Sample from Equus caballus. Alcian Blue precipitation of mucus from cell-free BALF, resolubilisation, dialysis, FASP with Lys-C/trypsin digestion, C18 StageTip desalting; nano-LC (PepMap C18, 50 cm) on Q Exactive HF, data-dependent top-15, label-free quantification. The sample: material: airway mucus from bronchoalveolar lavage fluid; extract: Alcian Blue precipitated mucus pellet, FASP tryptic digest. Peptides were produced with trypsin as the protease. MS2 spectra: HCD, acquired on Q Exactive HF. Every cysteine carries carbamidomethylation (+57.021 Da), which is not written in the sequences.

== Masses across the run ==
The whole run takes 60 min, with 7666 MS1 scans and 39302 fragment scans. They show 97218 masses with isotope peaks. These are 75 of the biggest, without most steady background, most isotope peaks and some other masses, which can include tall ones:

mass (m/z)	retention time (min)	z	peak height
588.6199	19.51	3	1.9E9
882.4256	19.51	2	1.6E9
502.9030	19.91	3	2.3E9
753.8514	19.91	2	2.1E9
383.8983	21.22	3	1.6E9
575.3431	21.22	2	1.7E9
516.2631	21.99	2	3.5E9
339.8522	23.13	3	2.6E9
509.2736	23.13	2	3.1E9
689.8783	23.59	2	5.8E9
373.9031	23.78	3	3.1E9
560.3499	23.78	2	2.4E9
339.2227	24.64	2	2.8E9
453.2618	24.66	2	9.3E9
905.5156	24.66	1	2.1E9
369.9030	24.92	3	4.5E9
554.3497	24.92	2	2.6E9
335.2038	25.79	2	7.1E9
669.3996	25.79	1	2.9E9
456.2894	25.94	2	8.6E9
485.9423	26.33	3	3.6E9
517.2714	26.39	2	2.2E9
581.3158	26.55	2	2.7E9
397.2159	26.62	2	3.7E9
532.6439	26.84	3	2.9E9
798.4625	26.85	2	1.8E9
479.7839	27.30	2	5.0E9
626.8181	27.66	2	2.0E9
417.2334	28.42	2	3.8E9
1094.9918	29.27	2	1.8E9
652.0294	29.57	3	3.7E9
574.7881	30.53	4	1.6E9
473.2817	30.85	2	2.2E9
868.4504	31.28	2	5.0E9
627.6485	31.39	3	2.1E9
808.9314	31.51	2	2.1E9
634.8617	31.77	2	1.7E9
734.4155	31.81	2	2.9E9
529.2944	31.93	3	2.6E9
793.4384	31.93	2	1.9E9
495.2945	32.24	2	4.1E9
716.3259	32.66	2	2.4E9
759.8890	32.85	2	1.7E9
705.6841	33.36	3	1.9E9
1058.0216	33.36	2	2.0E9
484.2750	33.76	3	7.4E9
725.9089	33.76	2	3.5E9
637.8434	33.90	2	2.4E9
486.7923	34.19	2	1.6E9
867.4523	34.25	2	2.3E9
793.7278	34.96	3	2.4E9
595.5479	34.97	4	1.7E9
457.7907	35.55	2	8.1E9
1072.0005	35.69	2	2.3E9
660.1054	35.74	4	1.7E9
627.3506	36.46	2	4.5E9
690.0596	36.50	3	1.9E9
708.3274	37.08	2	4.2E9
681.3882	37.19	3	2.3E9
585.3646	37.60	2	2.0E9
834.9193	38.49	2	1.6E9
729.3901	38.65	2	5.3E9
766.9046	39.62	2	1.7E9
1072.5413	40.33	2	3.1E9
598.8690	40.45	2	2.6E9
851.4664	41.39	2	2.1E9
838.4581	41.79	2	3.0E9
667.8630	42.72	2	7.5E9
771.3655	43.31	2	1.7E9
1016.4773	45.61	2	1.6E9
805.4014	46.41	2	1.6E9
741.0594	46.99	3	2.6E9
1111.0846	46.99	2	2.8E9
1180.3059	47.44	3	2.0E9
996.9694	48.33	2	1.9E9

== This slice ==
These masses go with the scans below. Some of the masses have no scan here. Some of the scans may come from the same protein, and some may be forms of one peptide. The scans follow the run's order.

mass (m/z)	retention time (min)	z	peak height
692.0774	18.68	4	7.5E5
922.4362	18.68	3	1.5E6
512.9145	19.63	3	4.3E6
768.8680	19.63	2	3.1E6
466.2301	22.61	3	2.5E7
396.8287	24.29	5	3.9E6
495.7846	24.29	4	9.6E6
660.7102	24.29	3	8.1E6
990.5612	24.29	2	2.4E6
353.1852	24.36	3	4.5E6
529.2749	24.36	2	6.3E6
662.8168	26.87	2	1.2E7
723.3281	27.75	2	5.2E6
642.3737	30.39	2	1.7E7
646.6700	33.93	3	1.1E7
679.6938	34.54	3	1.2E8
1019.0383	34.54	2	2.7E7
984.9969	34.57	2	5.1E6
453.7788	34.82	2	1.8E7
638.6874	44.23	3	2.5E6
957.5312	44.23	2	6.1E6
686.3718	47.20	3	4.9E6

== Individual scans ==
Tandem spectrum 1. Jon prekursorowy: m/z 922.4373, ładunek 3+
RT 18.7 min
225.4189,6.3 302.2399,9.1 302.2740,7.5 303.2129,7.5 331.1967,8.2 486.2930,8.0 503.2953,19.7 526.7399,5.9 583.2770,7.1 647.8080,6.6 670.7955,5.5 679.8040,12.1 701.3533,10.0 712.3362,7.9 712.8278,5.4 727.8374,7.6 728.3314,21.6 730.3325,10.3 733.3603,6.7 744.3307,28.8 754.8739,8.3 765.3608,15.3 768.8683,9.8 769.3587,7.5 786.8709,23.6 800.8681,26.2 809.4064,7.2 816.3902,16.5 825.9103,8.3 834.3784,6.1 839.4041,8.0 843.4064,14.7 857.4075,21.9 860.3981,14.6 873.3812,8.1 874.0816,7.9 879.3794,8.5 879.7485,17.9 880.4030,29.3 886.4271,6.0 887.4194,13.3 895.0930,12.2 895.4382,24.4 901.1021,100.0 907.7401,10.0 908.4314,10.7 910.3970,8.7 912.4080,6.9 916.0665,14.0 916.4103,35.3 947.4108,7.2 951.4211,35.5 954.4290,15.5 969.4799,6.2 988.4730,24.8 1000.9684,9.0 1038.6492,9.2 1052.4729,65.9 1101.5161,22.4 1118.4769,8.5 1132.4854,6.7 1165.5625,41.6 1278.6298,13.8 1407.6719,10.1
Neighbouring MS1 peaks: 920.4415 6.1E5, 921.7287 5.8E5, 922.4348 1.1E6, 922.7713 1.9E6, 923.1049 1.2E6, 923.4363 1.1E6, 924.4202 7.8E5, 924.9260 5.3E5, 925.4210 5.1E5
Possible sequences: {"ADQGAERPEM[Oxidation]KEEILTADM[Oxidation]DAERK": "90%"}
From: Complement factor I (CFI, A0A9L0RE17)
Matched peaks:
303.2129: y2
503.2953: y4
526.7399: y9++
583.2770: y10++
670.7955: b12-H2O++
679.8040: b12++
728.3314: b7
744.3307: b13++
765.3608: y6
768.8683: y13++
800.8681: b14++
816.3902: y7-CH4SO
857.4075: b15++
887.4194: y8-CH4SO
901.1021: precursor-CH4SO+++
916.4103: precursor-H2O+++
951.4211: y8
954.4290: b9
988.4730: y9-CH4SO
1000.9684: b18++
1052.4729: y9
1165.5625: y10
1278.6298: y11
1407.6719: y12

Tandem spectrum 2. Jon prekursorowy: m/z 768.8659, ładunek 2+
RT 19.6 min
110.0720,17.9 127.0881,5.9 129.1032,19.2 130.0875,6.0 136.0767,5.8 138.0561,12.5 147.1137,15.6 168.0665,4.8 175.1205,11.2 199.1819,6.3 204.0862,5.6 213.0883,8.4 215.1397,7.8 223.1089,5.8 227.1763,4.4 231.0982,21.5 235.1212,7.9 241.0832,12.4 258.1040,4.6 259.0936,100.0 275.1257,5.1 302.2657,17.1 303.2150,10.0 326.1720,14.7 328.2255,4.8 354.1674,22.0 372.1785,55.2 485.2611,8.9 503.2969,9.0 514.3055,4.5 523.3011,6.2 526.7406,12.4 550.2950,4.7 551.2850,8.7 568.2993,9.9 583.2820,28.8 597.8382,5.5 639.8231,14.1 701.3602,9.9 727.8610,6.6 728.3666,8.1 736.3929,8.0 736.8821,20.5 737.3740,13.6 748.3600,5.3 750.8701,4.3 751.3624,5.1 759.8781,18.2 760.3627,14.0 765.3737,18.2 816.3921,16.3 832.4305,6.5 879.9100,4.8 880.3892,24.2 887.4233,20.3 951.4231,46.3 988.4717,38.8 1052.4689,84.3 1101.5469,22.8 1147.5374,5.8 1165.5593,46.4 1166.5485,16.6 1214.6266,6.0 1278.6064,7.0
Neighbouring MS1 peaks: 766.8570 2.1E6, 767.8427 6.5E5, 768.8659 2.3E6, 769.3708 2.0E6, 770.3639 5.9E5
Relative to scan 1, the neutral mass is about 1228.57 Da lighter. The peaks in common include that scan's y2, y4, y8, y9, y9++, y10 and y10++.
Possible sequences: {"EEILTADM[Oxidation]DAERK": "99%"}
From: Complement factor I (CFI, A0A9L0RE17)
Matched peaks:
129.1032: y1-H2O
130.0875: y1-NH3
147.1137: y1
199.1819: int(IL-CO)
215.1397: int(LT)
227.1763: int(IL)
231.0982: a2
241.0832: b2-H2O
259.0936: b2
303.2150: y2
328.2255: int(ILT)
354.1674: b3-H2O
372.1785: b3
485.2611: b4
503.2969: y4
526.7406: y9++
551.2850: y10-CH4SO++
568.2993: b5-H2O
583.2820: y10++
639.8231: y11++
701.3602: y6-CH4SO
760.3627: precursor-NH3++
816.3921: y7-CH4SO
880.3892: y7
887.4233: y8-CH4SO
951.4231: y8
988.4717: y9-CH4SO
1052.4689: y9
1147.5374: y10-H2O
1165.5593: y10

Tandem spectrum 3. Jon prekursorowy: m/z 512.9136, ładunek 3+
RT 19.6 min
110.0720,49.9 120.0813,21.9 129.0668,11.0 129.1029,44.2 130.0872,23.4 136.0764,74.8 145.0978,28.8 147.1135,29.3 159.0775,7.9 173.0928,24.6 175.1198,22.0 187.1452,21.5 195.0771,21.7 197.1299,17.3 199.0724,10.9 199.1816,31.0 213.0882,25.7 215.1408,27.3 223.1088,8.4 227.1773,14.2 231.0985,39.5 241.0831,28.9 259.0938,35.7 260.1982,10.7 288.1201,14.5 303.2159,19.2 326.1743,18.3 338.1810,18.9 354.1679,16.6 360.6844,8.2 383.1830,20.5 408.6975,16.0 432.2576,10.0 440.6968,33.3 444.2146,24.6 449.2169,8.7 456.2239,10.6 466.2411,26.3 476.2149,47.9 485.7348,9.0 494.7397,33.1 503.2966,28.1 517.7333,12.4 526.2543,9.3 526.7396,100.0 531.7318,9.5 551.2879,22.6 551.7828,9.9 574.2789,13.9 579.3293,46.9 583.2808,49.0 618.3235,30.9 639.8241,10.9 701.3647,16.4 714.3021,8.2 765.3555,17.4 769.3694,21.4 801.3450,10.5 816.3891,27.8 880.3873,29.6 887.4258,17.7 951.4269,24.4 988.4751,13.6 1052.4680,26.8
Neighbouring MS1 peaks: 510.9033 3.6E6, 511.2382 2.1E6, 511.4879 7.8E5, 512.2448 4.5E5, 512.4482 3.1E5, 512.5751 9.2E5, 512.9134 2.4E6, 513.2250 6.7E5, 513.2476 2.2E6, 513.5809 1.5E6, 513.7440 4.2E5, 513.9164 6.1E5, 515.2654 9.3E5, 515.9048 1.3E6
The same neutral mass as scan 2, at another charge and at about the same time. The peaks in common include scan 2's y2, y4, y7, y8, y9, y9++, y10++ and y11++.
Possible sequences: {"EEILTADM[Oxidation]DAERK": "99%"}
From: Complement factor I (CFI, A0A9L0RE17)
Matched peaks:
129.1029: y1-H2O
130.0872: y1-NH3
145.0978: int(TA-CO)
147.1135: y1
173.0928: int(TA)
187.1452: int(LT-CO)
197.1299: int(LT-H2O)
199.1816: int(IL-CO)
215.1408: int(LT)
227.1773: int(IL)
231.0985: a2
241.0831: b2-H2O
259.0938: b2
288.1201: int(TAD)
303.2159: y2
354.1679: b3-H2O
383.1830: y6++
408.6975: y7-CH4SO++
432.2576: y3
440.6968: y7++
444.2146: y8-CH4SO++
476.2149: y8++
494.7397: y9-CH4SO++
503.2966: y4
517.7333: y9-H2O++
526.7396: y9++
574.2789: y10-H2O++
583.2808: y10++
618.3235: y5
639.8241: y11++
701.3647: y6-CH4SO
765.3555: y6
816.3891: y7-CH4SO
880.3873: y7
887.4258: y8-CH4SO
951.4269: y8
988.4751: y9-CH4SO
1052.4680: y9

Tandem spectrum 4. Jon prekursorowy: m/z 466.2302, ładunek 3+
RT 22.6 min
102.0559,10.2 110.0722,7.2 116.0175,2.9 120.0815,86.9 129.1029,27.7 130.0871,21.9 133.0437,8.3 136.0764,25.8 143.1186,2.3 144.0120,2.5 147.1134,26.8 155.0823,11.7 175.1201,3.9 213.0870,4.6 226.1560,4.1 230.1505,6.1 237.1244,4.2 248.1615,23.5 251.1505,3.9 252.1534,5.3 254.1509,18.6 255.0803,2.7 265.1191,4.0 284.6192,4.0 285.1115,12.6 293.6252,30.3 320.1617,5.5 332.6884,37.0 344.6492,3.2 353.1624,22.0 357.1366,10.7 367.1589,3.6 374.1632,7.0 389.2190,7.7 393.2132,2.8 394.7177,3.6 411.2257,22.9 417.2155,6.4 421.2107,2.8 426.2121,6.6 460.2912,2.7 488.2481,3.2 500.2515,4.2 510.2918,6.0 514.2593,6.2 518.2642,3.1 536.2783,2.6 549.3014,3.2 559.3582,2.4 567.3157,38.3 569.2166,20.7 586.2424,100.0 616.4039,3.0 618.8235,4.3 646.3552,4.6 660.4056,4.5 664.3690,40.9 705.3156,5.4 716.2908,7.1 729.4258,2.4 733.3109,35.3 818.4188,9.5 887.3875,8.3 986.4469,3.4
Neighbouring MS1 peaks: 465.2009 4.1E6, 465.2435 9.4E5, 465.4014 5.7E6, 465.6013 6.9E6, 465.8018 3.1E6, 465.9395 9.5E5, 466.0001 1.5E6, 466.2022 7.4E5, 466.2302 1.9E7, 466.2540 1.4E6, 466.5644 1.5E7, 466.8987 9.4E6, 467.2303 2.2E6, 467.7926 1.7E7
Possible sequences: {"CGRPDFPGVYTK": "99%"}
From: Complement factor I (CFI, A0A9L0RE17)
Matched peaks:
120.0815: immonium F
129.1029: y1-H2O
130.0871: y1-NH3
133.0437: a1
136.0764: immonium Y
147.1134: y1
155.0823: int(PG)
213.0870: int(PD)
230.1505: y2-H2O
237.1244: int(YT-CO)
248.1615: y2
254.1509: int(PGV)
265.1191: int(YT)
284.6192: b5-H2O++
285.1115: b5-NH3++
293.6252: b5++
320.1617: int(GVY)
332.6884: y6++
357.1366: b3-NH3
367.1589: b6++
374.1632: b3
393.2132: y3-H2O
411.2257: y3
417.2155: int(PGVY)
421.2107: int(GVYT)
426.2121: int(GRPD)
510.2918: y4
518.2642: int(PGVYT)
549.3014: y5-H2O
567.3157: y5
569.2166: b5-NH3
586.2424: b5
618.8235: y11++
646.3552: y6-H2O
664.3690: y6
705.3156: a6
716.2908: b6-NH3
733.3109: b6
887.3875: b8
986.4469: b9

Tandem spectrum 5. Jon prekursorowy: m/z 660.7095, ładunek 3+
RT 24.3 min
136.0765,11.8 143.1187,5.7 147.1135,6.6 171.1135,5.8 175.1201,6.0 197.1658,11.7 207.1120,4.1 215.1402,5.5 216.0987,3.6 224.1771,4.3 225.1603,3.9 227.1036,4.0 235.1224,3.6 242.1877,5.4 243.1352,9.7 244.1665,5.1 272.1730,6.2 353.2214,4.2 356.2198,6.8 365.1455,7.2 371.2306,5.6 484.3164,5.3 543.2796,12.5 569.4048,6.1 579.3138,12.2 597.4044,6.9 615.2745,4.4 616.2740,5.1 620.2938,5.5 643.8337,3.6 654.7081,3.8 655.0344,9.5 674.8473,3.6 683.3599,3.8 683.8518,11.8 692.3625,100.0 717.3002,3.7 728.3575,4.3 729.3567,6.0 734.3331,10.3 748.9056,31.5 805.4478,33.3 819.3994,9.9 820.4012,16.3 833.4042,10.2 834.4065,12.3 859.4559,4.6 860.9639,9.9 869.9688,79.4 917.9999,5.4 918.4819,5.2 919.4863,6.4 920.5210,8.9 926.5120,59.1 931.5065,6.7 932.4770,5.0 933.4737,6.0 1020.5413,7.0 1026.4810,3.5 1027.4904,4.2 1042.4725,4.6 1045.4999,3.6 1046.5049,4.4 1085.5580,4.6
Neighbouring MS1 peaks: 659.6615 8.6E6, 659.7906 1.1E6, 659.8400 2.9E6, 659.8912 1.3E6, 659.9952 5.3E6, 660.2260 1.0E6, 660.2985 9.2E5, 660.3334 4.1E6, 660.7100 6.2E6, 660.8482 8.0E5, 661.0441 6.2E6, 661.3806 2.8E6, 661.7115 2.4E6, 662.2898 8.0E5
Possible sequences: {"KLELLPEHTQLSYRPR": "99%"}
From: Neutrophil cytosol factor 2 (NCF2, F6T8Y6)
Matched peaks:
136.0765: immonium Y
175.1201: y1
215.1402: int(LE-CO)
224.1771: b2-H2O
225.1603: b2-NH3
227.1036: int(PE)
242.1877: b2
243.1352: int(LE)
272.1730: y2
353.2214: b3-H2O
356.2198: int(LEL)
371.2306: b3
484.3164: b4
569.4048: a5
579.3138: y9++
597.4044: b5
643.8337: y10++
654.7081: precursor-H2O+++
655.0344: precursor-NH3+++
683.3599: y11-H2O++
683.8518: y11-NH3++
692.3625: y11++
748.9056: y12++
805.4478: y13++
860.9639: y14-H2O++
869.9688: y14++
917.9999: y15-NH3++
926.5120: y15++

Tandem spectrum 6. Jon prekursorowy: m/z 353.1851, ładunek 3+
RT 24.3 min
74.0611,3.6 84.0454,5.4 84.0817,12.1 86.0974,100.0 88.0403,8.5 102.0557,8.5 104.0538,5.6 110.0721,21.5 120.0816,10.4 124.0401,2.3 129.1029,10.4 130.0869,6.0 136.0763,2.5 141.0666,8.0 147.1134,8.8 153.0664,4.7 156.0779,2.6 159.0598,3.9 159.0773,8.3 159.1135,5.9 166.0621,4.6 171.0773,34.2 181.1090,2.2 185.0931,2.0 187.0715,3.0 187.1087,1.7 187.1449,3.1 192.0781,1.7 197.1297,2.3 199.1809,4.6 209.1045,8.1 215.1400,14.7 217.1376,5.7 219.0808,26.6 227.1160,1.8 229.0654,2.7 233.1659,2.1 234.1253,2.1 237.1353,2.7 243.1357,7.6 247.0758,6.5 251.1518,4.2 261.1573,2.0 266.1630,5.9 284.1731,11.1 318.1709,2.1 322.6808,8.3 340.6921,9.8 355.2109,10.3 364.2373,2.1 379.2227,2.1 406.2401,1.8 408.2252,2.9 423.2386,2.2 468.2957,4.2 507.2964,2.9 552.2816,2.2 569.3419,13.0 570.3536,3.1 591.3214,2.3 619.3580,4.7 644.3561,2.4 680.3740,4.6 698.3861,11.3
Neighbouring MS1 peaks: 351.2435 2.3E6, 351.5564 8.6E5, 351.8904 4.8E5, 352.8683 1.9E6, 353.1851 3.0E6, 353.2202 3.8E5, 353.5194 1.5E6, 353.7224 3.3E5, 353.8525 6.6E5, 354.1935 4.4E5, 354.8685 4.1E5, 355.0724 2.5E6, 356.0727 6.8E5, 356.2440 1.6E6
Possible sequences: {"DMIETLAHK": "99%"}
From: Oxidized low-density lipoprotein receptor 1 (OLR1, F6U8T5)
Matched peaks:
74.0611: y1++
84.0454: immonium E-H2O
84.0817: immonium K-NH3
86.0974: immonium L/I
88.0403: a1
102.0557: immonium E
104.0538: immonium M
110.0721: immonium H
129.1029: y1-H2O
130.0869: y1-NH3
147.1134: y1
181.1090: int(AH-CO)
187.1449: int(TL-CO)
197.1297: int(TL-H2O)
209.1045: int(AH)
215.1400: int(TL)
219.0808: a2
229.0654: b2-H2O
243.1357: int(IE)
247.0758: b2
266.1630: y2-H2O
284.1731: y2
340.6921: y6-H2O++
355.2109: y3
406.2401: y7++
423.2386: int(TLAH)
468.2957: y4
569.3419: y5
680.3740: y6-H2O
698.3861: y6

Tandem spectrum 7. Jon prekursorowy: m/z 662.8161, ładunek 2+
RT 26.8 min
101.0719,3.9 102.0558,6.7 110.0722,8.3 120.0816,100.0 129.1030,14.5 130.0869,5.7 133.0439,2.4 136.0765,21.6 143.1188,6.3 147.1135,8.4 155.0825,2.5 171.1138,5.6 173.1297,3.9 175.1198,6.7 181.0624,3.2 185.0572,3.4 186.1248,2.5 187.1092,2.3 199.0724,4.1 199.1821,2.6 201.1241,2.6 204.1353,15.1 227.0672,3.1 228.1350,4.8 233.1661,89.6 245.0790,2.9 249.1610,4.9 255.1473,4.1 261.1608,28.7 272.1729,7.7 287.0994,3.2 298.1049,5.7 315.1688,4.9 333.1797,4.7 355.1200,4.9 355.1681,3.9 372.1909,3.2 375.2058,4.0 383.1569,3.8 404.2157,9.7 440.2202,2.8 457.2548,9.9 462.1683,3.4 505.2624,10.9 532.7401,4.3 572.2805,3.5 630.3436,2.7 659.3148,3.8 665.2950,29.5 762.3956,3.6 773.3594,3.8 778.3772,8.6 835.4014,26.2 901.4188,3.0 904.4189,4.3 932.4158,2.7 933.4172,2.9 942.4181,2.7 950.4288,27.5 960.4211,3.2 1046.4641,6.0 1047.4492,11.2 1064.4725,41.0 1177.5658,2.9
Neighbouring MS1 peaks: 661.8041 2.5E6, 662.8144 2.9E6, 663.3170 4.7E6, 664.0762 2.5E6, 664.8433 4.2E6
Possible sequences: {"FLNN[Deamidated]GICTAEGK": "99%"}
From: Complement factor I (CFI, A0A9L0RE17)
Matched peaks:
102.0558: immonium E
120.0816: immonium F
129.1030: y1-H2O
130.0869: y1-NH3
133.0439: immonium C(cam)
143.1188: int(GI-CO)
147.1135: y1
171.1138: int(GI)
186.1248: y2-H2O
187.1092: y2-NH3
204.1353: y2
228.1350: int(LN)
233.1661: a2
261.1608: b2
287.0994: int(NN[Deamidated]G)
315.1688: y3-H2O
333.1797: y3
375.2058: b3
404.2157: y4
462.1683: int(CTAE)
505.2624: y5
532.7401: y10++
665.2950: y6
778.3772: y7
835.4014: y8
932.4158: y9-H2O
933.4172: y9-H2O M+1
950.4288: y9
1046.4641: y10-H2O
1047.4492: y10-NH3
1064.4725: y10
1177.5658: y11

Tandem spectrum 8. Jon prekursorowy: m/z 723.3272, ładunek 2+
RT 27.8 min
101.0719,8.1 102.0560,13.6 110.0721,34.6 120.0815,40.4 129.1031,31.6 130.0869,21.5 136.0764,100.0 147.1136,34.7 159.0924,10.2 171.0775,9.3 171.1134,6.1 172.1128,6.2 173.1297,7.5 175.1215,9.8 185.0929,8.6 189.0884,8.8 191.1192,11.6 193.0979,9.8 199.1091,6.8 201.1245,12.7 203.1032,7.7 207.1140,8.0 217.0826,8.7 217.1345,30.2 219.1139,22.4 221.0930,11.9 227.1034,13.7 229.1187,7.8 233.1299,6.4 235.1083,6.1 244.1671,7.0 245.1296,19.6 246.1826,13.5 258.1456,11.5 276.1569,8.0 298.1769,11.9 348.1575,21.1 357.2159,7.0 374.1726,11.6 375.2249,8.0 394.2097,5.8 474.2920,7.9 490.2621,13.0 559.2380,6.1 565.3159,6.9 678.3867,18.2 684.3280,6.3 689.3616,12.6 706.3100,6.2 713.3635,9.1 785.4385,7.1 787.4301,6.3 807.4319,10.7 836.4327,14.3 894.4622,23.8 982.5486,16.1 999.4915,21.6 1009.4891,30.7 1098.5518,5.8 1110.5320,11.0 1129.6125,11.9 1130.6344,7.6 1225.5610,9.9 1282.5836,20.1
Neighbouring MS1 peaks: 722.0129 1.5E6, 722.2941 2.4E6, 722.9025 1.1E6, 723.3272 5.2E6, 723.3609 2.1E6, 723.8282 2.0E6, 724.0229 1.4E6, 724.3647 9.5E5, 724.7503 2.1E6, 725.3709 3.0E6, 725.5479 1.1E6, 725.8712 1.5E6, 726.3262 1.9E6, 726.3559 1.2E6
Possible sequences: {"YGN[Deamidated]TDSEGFVEVK": "99%"}
From: Complement factor I (CFI, A0A9L0RE17)
Matched peaks:
102.0560: immonium E
120.0815: immonium F
129.1031: y1-H2O
130.0869: y1-NH3
136.0764: immonium Y
147.1136: y1
189.0884: int(N[Deamidated]T-CO)
193.0979: a2
201.1245: int(VE-CO)
217.0826: int(N[Deamidated]T)
221.0930: b2
229.1187: int(VE)
246.1826: y2
357.2159: y3-H2O
375.2249: y3
474.2920: y4
678.3867: y6
807.4319: y7
894.4622: y8
1009.4891: y9
1110.5320: y10
1225.5610: y11
1282.5836: y12

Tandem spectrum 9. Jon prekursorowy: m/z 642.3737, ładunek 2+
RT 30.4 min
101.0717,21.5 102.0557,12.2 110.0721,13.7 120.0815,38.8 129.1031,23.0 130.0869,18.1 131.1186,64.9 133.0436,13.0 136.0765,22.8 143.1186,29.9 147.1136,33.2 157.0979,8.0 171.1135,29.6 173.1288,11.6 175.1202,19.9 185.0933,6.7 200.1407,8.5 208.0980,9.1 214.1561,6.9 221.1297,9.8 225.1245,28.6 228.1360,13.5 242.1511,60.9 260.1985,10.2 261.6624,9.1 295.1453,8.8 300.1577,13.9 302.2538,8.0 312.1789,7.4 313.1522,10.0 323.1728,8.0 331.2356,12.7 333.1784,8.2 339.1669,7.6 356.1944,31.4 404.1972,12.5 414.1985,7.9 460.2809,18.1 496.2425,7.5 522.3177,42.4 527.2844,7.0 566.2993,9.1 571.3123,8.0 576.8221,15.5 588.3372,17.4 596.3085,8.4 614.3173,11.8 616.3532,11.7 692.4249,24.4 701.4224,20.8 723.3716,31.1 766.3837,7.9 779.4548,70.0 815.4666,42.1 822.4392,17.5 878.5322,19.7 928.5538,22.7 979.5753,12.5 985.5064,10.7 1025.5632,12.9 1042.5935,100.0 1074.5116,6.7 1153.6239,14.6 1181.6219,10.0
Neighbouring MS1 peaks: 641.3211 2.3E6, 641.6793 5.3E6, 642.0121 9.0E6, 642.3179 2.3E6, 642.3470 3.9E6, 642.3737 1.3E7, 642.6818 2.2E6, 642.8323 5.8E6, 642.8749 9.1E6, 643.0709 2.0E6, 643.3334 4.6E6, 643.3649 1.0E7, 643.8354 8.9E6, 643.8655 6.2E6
Possible sequences: {"LQNLNLQEALK": "99%"}
From: Oxidized low-density lipoprotein receptor 1 (OLR1, F6U8T5)
Matched peaks:
101.0717: immonium Q
102.0557: immonium E
129.1031: y1-H2O
130.0869: y1-NH3
147.1136: y1
214.1561: a2
225.1245: b2-NH3
242.1511: b2
260.1985: y2
331.2356: y3
339.1669: b3-NH3
356.1944: b3
460.2809: y4
566.2993: b5-NH3
571.3123: y5-NH3
576.8221: y10-H2O++
588.3372: y5
701.4224: y6
815.4666: y7
928.5538: y8
1025.5632: y9-NH3
1042.5935: y9
1153.6239: y10-NH3

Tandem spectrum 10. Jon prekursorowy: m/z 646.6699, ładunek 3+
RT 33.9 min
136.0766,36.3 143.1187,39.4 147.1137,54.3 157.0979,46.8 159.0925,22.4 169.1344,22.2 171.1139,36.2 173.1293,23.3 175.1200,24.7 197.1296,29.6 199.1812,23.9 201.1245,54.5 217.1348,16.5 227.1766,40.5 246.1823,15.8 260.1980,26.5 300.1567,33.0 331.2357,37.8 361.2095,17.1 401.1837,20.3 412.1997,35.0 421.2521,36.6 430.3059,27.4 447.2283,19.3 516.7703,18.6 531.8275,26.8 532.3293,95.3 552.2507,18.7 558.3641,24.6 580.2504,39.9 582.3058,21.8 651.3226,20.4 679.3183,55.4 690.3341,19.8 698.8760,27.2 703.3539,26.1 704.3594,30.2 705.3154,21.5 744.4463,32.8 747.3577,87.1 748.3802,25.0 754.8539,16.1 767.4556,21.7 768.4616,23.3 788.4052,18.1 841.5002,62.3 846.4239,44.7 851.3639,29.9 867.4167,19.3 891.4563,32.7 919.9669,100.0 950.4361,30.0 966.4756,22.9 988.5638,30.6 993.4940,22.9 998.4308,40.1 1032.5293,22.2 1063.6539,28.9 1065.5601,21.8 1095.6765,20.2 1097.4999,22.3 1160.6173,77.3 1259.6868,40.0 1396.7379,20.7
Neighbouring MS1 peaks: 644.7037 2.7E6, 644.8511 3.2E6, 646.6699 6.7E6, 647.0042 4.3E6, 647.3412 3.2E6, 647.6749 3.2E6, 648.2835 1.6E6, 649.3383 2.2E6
Possible sequences: {"VGGQEAHVGDFPWQVAIK": "99%"}
From: Complement factor I (CFI, A0A9L0RE17)
Matched peaks:
147.1137: y1
157.0979: b2
159.0925: immonium W
260.1980: y2
331.2357: y3
412.1997: int(PWQ)
421.2521: y7++
430.3059: y4
558.3641: y5
582.3058: int(PWQVA)
651.3226: a7
679.3183: b7
698.8760: y12++
744.4463: y6
754.8539: b14++
841.5002: y7
891.4563: y16++
919.9669: y17++
950.4361: b10
988.5638: y8
1097.4999: b11
1160.6173: y10
1259.6868: y11
1396.7379: y12

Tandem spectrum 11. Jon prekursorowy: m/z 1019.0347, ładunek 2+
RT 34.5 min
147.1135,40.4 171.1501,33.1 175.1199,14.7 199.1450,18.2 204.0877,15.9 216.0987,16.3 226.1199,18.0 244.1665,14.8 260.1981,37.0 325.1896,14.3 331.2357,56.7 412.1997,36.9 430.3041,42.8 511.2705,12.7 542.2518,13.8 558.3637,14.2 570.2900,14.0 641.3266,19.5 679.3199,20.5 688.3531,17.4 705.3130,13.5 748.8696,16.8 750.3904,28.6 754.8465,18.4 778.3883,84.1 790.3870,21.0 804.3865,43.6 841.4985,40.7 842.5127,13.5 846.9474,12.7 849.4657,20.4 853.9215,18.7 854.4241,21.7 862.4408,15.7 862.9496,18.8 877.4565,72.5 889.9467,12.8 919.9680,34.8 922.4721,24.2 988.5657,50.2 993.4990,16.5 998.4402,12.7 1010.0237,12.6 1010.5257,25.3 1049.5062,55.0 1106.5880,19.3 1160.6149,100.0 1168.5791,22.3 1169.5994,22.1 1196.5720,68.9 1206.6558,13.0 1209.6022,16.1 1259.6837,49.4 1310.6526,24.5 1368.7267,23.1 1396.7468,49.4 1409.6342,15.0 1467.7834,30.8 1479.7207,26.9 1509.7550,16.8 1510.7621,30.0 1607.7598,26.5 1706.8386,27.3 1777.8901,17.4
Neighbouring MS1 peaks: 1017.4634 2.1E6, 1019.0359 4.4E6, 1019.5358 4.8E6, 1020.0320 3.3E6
Compared with scan 10, the neutral mass is about 99.07 Da heavier. Recurring here: that scan's y4, y5, y7, y8, y10, y11, y12 and y17++. Moved by the same mass, divided by the ion's charge: scan 10's b7 to 778.3883 (b8 here), b10 to 1049.5062 (b11 here), b11 to 1196.5720 (b12 here), b14++ to 804.3865 (b15++ here).
Possible sequences: {"VVGGQEAHVGDFPWQVAIK": "99%"}
From: Complement factor I (CFI, A0A9L0RE17)
Matched peaks:
147.1135: y1
171.1501: a2
199.1450: b2
260.1981: y2
331.2357: y3
412.1997: int(PWQ)
430.3041: y4
511.2705: int(PWQV)
558.3637: y5
570.2900: b6
641.3266: b7
750.3904: a8
778.3883: b8
804.3865: b15++
841.4985: y7
849.4657: a9
853.9215: b16++
854.4241: y15-NH3++
862.9496: y15++
877.4565: b9
919.9680: y17++
988.5657: y8
1010.0237: precursor-H2O++
1010.5257: precursor-NH3++
1049.5062: b11
1160.6149: y10
1168.5791: a12
1196.5720: b12
1259.6837: y11
1396.7468: y12
1467.7834: y13
1479.7207: b14
1607.7598: b15
1706.8386: b16

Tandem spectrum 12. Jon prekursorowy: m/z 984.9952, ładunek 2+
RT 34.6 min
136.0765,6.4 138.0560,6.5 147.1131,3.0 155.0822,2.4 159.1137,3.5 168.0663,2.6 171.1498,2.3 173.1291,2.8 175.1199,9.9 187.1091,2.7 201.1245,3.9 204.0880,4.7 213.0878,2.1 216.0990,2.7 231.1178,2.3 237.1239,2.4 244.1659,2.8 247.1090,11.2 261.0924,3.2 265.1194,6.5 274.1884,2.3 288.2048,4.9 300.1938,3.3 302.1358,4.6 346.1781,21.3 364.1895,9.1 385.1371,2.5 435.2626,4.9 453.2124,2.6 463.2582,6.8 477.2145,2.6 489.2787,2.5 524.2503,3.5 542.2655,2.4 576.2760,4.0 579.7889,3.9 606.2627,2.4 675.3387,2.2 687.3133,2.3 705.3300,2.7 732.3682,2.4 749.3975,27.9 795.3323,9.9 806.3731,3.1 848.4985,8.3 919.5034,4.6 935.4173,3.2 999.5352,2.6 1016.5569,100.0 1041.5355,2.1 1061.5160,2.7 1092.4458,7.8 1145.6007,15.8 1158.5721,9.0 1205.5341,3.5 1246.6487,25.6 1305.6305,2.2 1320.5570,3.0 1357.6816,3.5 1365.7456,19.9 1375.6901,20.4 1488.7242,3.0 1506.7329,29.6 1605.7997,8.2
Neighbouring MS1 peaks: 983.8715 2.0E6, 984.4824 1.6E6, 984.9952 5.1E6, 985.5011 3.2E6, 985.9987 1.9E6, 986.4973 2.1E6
Possible sequences: {"YTVVMETEPGLPYSQVR": "99%"}
From: Neutrophil cytosol factor 2 (NCF2, F6T8Y6)
Matched peaks:
136.0765: immonium Y
155.0822: int(PG)
173.1291: int(TV-CO)
175.1199: y1
201.1245: int(TV)
216.0990: int(SQ)
231.1178: int(VM)
237.1239: a2
247.1090: b2-H2O
261.0924: int(ME)
265.1194: b2
274.1884: y2
300.1938: int(TVV)
346.1781: b3-H2O
364.1895: b3
435.2626: a4
463.2582: b4
489.2787: y4
705.3300: b6-H2O
732.3682: y6-NH3
749.3975: y6
806.3731: b7-H2O
919.5034: y8
935.4173: b8-H2O
999.5352: y9-NH3
1016.5569: y9
1145.6007: y10
1246.6487: y11
1357.6816: y12-H2O
1375.6901: y12
1488.7242: y13-H2O
1506.7329: y13
1605.7997: y14

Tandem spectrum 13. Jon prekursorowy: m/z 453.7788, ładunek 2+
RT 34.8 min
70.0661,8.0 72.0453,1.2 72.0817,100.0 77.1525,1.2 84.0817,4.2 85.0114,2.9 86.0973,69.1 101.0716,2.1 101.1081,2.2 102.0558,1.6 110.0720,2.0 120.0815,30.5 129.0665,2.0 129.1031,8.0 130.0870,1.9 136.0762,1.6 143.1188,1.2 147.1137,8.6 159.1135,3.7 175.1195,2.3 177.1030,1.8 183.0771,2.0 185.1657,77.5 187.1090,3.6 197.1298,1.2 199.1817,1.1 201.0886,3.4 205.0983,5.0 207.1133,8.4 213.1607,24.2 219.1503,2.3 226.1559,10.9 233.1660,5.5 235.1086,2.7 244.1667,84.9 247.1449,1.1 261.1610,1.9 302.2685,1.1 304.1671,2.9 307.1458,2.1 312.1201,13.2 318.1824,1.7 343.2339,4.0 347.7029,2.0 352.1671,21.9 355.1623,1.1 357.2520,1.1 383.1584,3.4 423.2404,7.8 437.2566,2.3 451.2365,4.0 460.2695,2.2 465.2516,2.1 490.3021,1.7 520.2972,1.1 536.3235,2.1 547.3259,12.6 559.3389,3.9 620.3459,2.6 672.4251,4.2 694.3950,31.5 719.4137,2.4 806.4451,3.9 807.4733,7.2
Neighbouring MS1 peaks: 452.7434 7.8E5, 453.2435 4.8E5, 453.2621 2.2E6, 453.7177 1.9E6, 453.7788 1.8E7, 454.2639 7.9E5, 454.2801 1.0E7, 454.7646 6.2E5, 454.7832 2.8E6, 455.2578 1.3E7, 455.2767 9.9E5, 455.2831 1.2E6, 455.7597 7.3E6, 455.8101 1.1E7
Possible sequences: {"VLFGFVPK": "99%"}
From: Neutrophil cytosol factor 2 (NCF2, F6T8Y6)
Matched peaks:
70.0661: immonium P
72.0817: immonium V
84.0817: immonium K-NH3
86.0973: immonium L/I
101.1081: immonium K
120.0815: immonium F
129.1031: y1-H2O
130.0870: y1-NH3
147.1137: y1
177.1030: int(FG-CO)
185.1657: a2
197.1298: int(VP)
205.0983: int(FG)
213.1607: b2
219.1503: int(FV-CO)
226.1559: y2-H2O
233.1660: int(LF-CO)
244.1667: y2
247.1449: int(FV)
261.1610: int(LF)
304.1671: int(GFV)
318.1824: int(LFG)
343.2339: y3
347.7029: y6++
352.1671: int(FGF)
451.2365: int(FGFV)
465.2516: int(LFGF)
490.3021: y4
547.3259: y5
694.3950: y6
807.4733: y7

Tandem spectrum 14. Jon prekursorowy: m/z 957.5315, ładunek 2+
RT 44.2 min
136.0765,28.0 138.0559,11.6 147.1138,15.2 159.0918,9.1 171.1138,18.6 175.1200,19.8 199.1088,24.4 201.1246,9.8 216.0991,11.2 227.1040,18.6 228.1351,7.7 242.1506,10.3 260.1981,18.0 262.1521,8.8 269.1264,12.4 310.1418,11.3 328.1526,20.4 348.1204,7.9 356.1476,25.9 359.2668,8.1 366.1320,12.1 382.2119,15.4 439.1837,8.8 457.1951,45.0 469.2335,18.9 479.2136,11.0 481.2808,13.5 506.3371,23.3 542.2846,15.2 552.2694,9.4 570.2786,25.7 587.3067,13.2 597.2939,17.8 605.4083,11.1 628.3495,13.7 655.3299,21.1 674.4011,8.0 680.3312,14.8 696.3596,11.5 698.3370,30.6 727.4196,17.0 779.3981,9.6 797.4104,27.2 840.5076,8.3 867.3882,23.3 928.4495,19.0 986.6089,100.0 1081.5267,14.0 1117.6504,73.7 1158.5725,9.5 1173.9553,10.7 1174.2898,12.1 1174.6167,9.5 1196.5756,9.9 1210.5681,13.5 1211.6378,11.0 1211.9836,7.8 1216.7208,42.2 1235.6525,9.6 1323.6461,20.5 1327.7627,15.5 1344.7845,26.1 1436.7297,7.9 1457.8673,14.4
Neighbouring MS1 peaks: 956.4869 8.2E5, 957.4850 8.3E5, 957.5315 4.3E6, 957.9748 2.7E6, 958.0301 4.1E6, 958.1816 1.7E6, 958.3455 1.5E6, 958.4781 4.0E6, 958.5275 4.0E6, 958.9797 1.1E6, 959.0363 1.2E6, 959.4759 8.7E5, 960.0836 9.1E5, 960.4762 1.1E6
Possible sequences: {"TPEELQVMPGNIVFVLK": "99%"}
From: Neutrophil cytosol factor 2 (NCF2, F6T8Y6)
Matched peaks:
147.1138: y1
171.1138: a2
199.1088: b2
227.1040: int(PE)
228.1351: int(QV)
242.1506: int(LQ)
260.1981: y2
269.1264: int(PGN)
310.1418: b3-H2O
328.1526: b3
356.1476: int(PEE)
359.2668: y3
382.2119: int(PGNI)
439.1837: b4-H2O
457.1951: b4
469.2335: int(PEEL)
481.2808: int(PGNIV)
506.3371: y4
542.2846: a5
552.2694: b5-H2O
570.2786: b5
597.2939: int(PEELQ)
605.4083: y5
628.3495: int(PGNIVF)
680.3312: b6-H2O
696.3596: int(PEELQV)
698.3370: b6
779.3981: b7-H2O
797.4104: b7
928.4495: b8
986.6089: y9
1117.6504: y10
1196.5756: b11
1216.7208: y11
1327.7627: y12-NH3
1344.7845: y12
1457.8673: y13

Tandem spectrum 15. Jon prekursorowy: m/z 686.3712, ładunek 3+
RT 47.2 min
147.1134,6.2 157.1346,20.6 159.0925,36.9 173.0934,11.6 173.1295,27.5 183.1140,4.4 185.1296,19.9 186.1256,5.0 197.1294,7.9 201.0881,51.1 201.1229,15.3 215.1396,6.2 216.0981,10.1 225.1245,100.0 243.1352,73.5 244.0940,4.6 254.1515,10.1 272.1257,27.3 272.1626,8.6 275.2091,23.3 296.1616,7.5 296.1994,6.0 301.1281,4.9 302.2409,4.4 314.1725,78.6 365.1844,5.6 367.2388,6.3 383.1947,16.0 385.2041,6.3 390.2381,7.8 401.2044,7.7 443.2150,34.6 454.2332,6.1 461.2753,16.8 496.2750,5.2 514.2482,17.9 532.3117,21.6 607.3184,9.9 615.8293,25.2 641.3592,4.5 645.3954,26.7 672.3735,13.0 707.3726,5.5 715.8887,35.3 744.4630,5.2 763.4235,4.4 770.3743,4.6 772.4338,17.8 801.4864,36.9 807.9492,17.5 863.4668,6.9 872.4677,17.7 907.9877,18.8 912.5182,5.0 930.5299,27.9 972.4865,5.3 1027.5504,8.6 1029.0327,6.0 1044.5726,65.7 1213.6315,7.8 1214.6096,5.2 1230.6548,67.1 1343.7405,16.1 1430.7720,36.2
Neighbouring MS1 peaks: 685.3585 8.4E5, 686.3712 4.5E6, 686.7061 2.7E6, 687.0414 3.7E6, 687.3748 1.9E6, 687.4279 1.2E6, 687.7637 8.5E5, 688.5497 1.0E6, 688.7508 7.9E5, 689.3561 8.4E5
Possible sequences: {"[Acetyl]-SLAEAISLWNEGVLAADKK": "99%"}
From: Neutrophil cytosol factor 2 (NCF2, F6T8Y6)
Matched peaks:
147.1134: y1
157.1346: int(LA-CO)
159.0925: immonium W
173.0934: int(AE-CO)
173.1295: int(IS-CO)
183.1140: int(IS-H2O)
185.1296: int(LA)
201.0881: int(AE)
201.1229: int(IS)
215.1396: a2
216.0981: int(NE-CO)
225.1245: b2-H2O
243.1352: b2
244.0940: int(NE)
254.1515: int(AIS-H2O)
272.1257: int(AEA)
272.1626: int(AIS)
275.2091: y2
296.1616: b3-H2O
301.1281: int(WN)
314.1725: b3
390.2381: y3
401.2044: int(EAIS)
443.2150: b4
461.2753: y4
514.2482: b5
532.3117: y5
607.3184: y11-NH3++
615.8293: y11++
645.3954: y6
672.3735: y12++
707.3726: y13-NH3++
715.8887: y13++
744.4630: y7
763.4235: y14-H2O++
772.4338: y14++
801.4864: y8
807.9492: y15++
863.4668: y16-H2O++
872.4677: y16++
907.9877: y17++
912.5182: y9-H2O
930.5299: y9
1027.5504: y10-NH3
1044.5726: y10
1213.6315: y11-NH3
1230.6548: y11
1343.7405: y12
1430.7720: y13

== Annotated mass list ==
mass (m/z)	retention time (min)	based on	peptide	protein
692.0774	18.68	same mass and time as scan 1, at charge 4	ADQGAERPEM[Oxidation]KEEILTADM[Oxidation]DAERK	CFI
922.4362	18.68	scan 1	ADQGAERPEM[Oxidation]KEEILTADM[Oxidation]DAERK	CFI
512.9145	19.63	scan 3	EEILTADM[Oxidation]DAERK	CFI
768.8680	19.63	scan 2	EEILTADM[Oxidation]DAERK	CFI
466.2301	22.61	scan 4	CGRPDFPGVYTK	CFI
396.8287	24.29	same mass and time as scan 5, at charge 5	KLELLPEHTQLSYRPR	NCF2
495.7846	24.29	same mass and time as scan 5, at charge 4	KLELLPEHTQLSYRPR	NCF2
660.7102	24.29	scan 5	KLELLPEHTQLSYRPR	NCF2
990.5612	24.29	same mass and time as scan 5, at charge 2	KLELLPEHTQLSYRPR	NCF2
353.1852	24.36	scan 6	DMIETLAHK	OLR1
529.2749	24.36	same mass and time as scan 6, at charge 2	DMIETLAHK	OLR1
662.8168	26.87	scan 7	FLNN[Deamidated]GICTAEGK	CFI
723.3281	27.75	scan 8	YGN[Deamidated]TDSEGFVEVK	CFI
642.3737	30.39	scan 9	LQNLNLQEALK	OLR1
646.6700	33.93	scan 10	VGGQEAHVGDFPWQVAIK	CFI
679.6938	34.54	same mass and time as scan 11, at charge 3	VVGGQEAHVGDFPWQVAIK	CFI
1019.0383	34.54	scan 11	VVGGQEAHVGDFPWQVAIK	CFI
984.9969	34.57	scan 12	YTVVMETEPGLPYSQVR	NCF2
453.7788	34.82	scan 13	VLFGFVPK	NCF2
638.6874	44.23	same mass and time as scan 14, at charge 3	TPEELQVMPGNIVFVLK	NCF2
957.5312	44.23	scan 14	TPEELQVMPGNIVFVLK	NCF2
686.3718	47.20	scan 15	[Acetyl]-SLAEAISLWNEGVLAADKK	NCF2

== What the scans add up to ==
- Scans 1, 2, 3, 4, 7, 8, 10 and 11: 7 peptides of Complement factor I (CFI, A0A9L0RE17). These scans cover residues 160-171, 178-190, 381-404, 428-446 and 638-649 of its 671 residues.
- Scans 5, 12, 13, 14 and 15: 5 peptides of Neutrophil cytosol factor 2 (NCF2, F6T8Y6). These scans cover residues 2-20, 247-271, 360-376 and 382-397 of its 526 residues.
- Scans 6 and 9: 2 peptides of Oxidized low-density lipoprotein receptor 1 (OLR1, F6U8T5). These scans cover residues 96-104 and 117-127 of its 266 residues.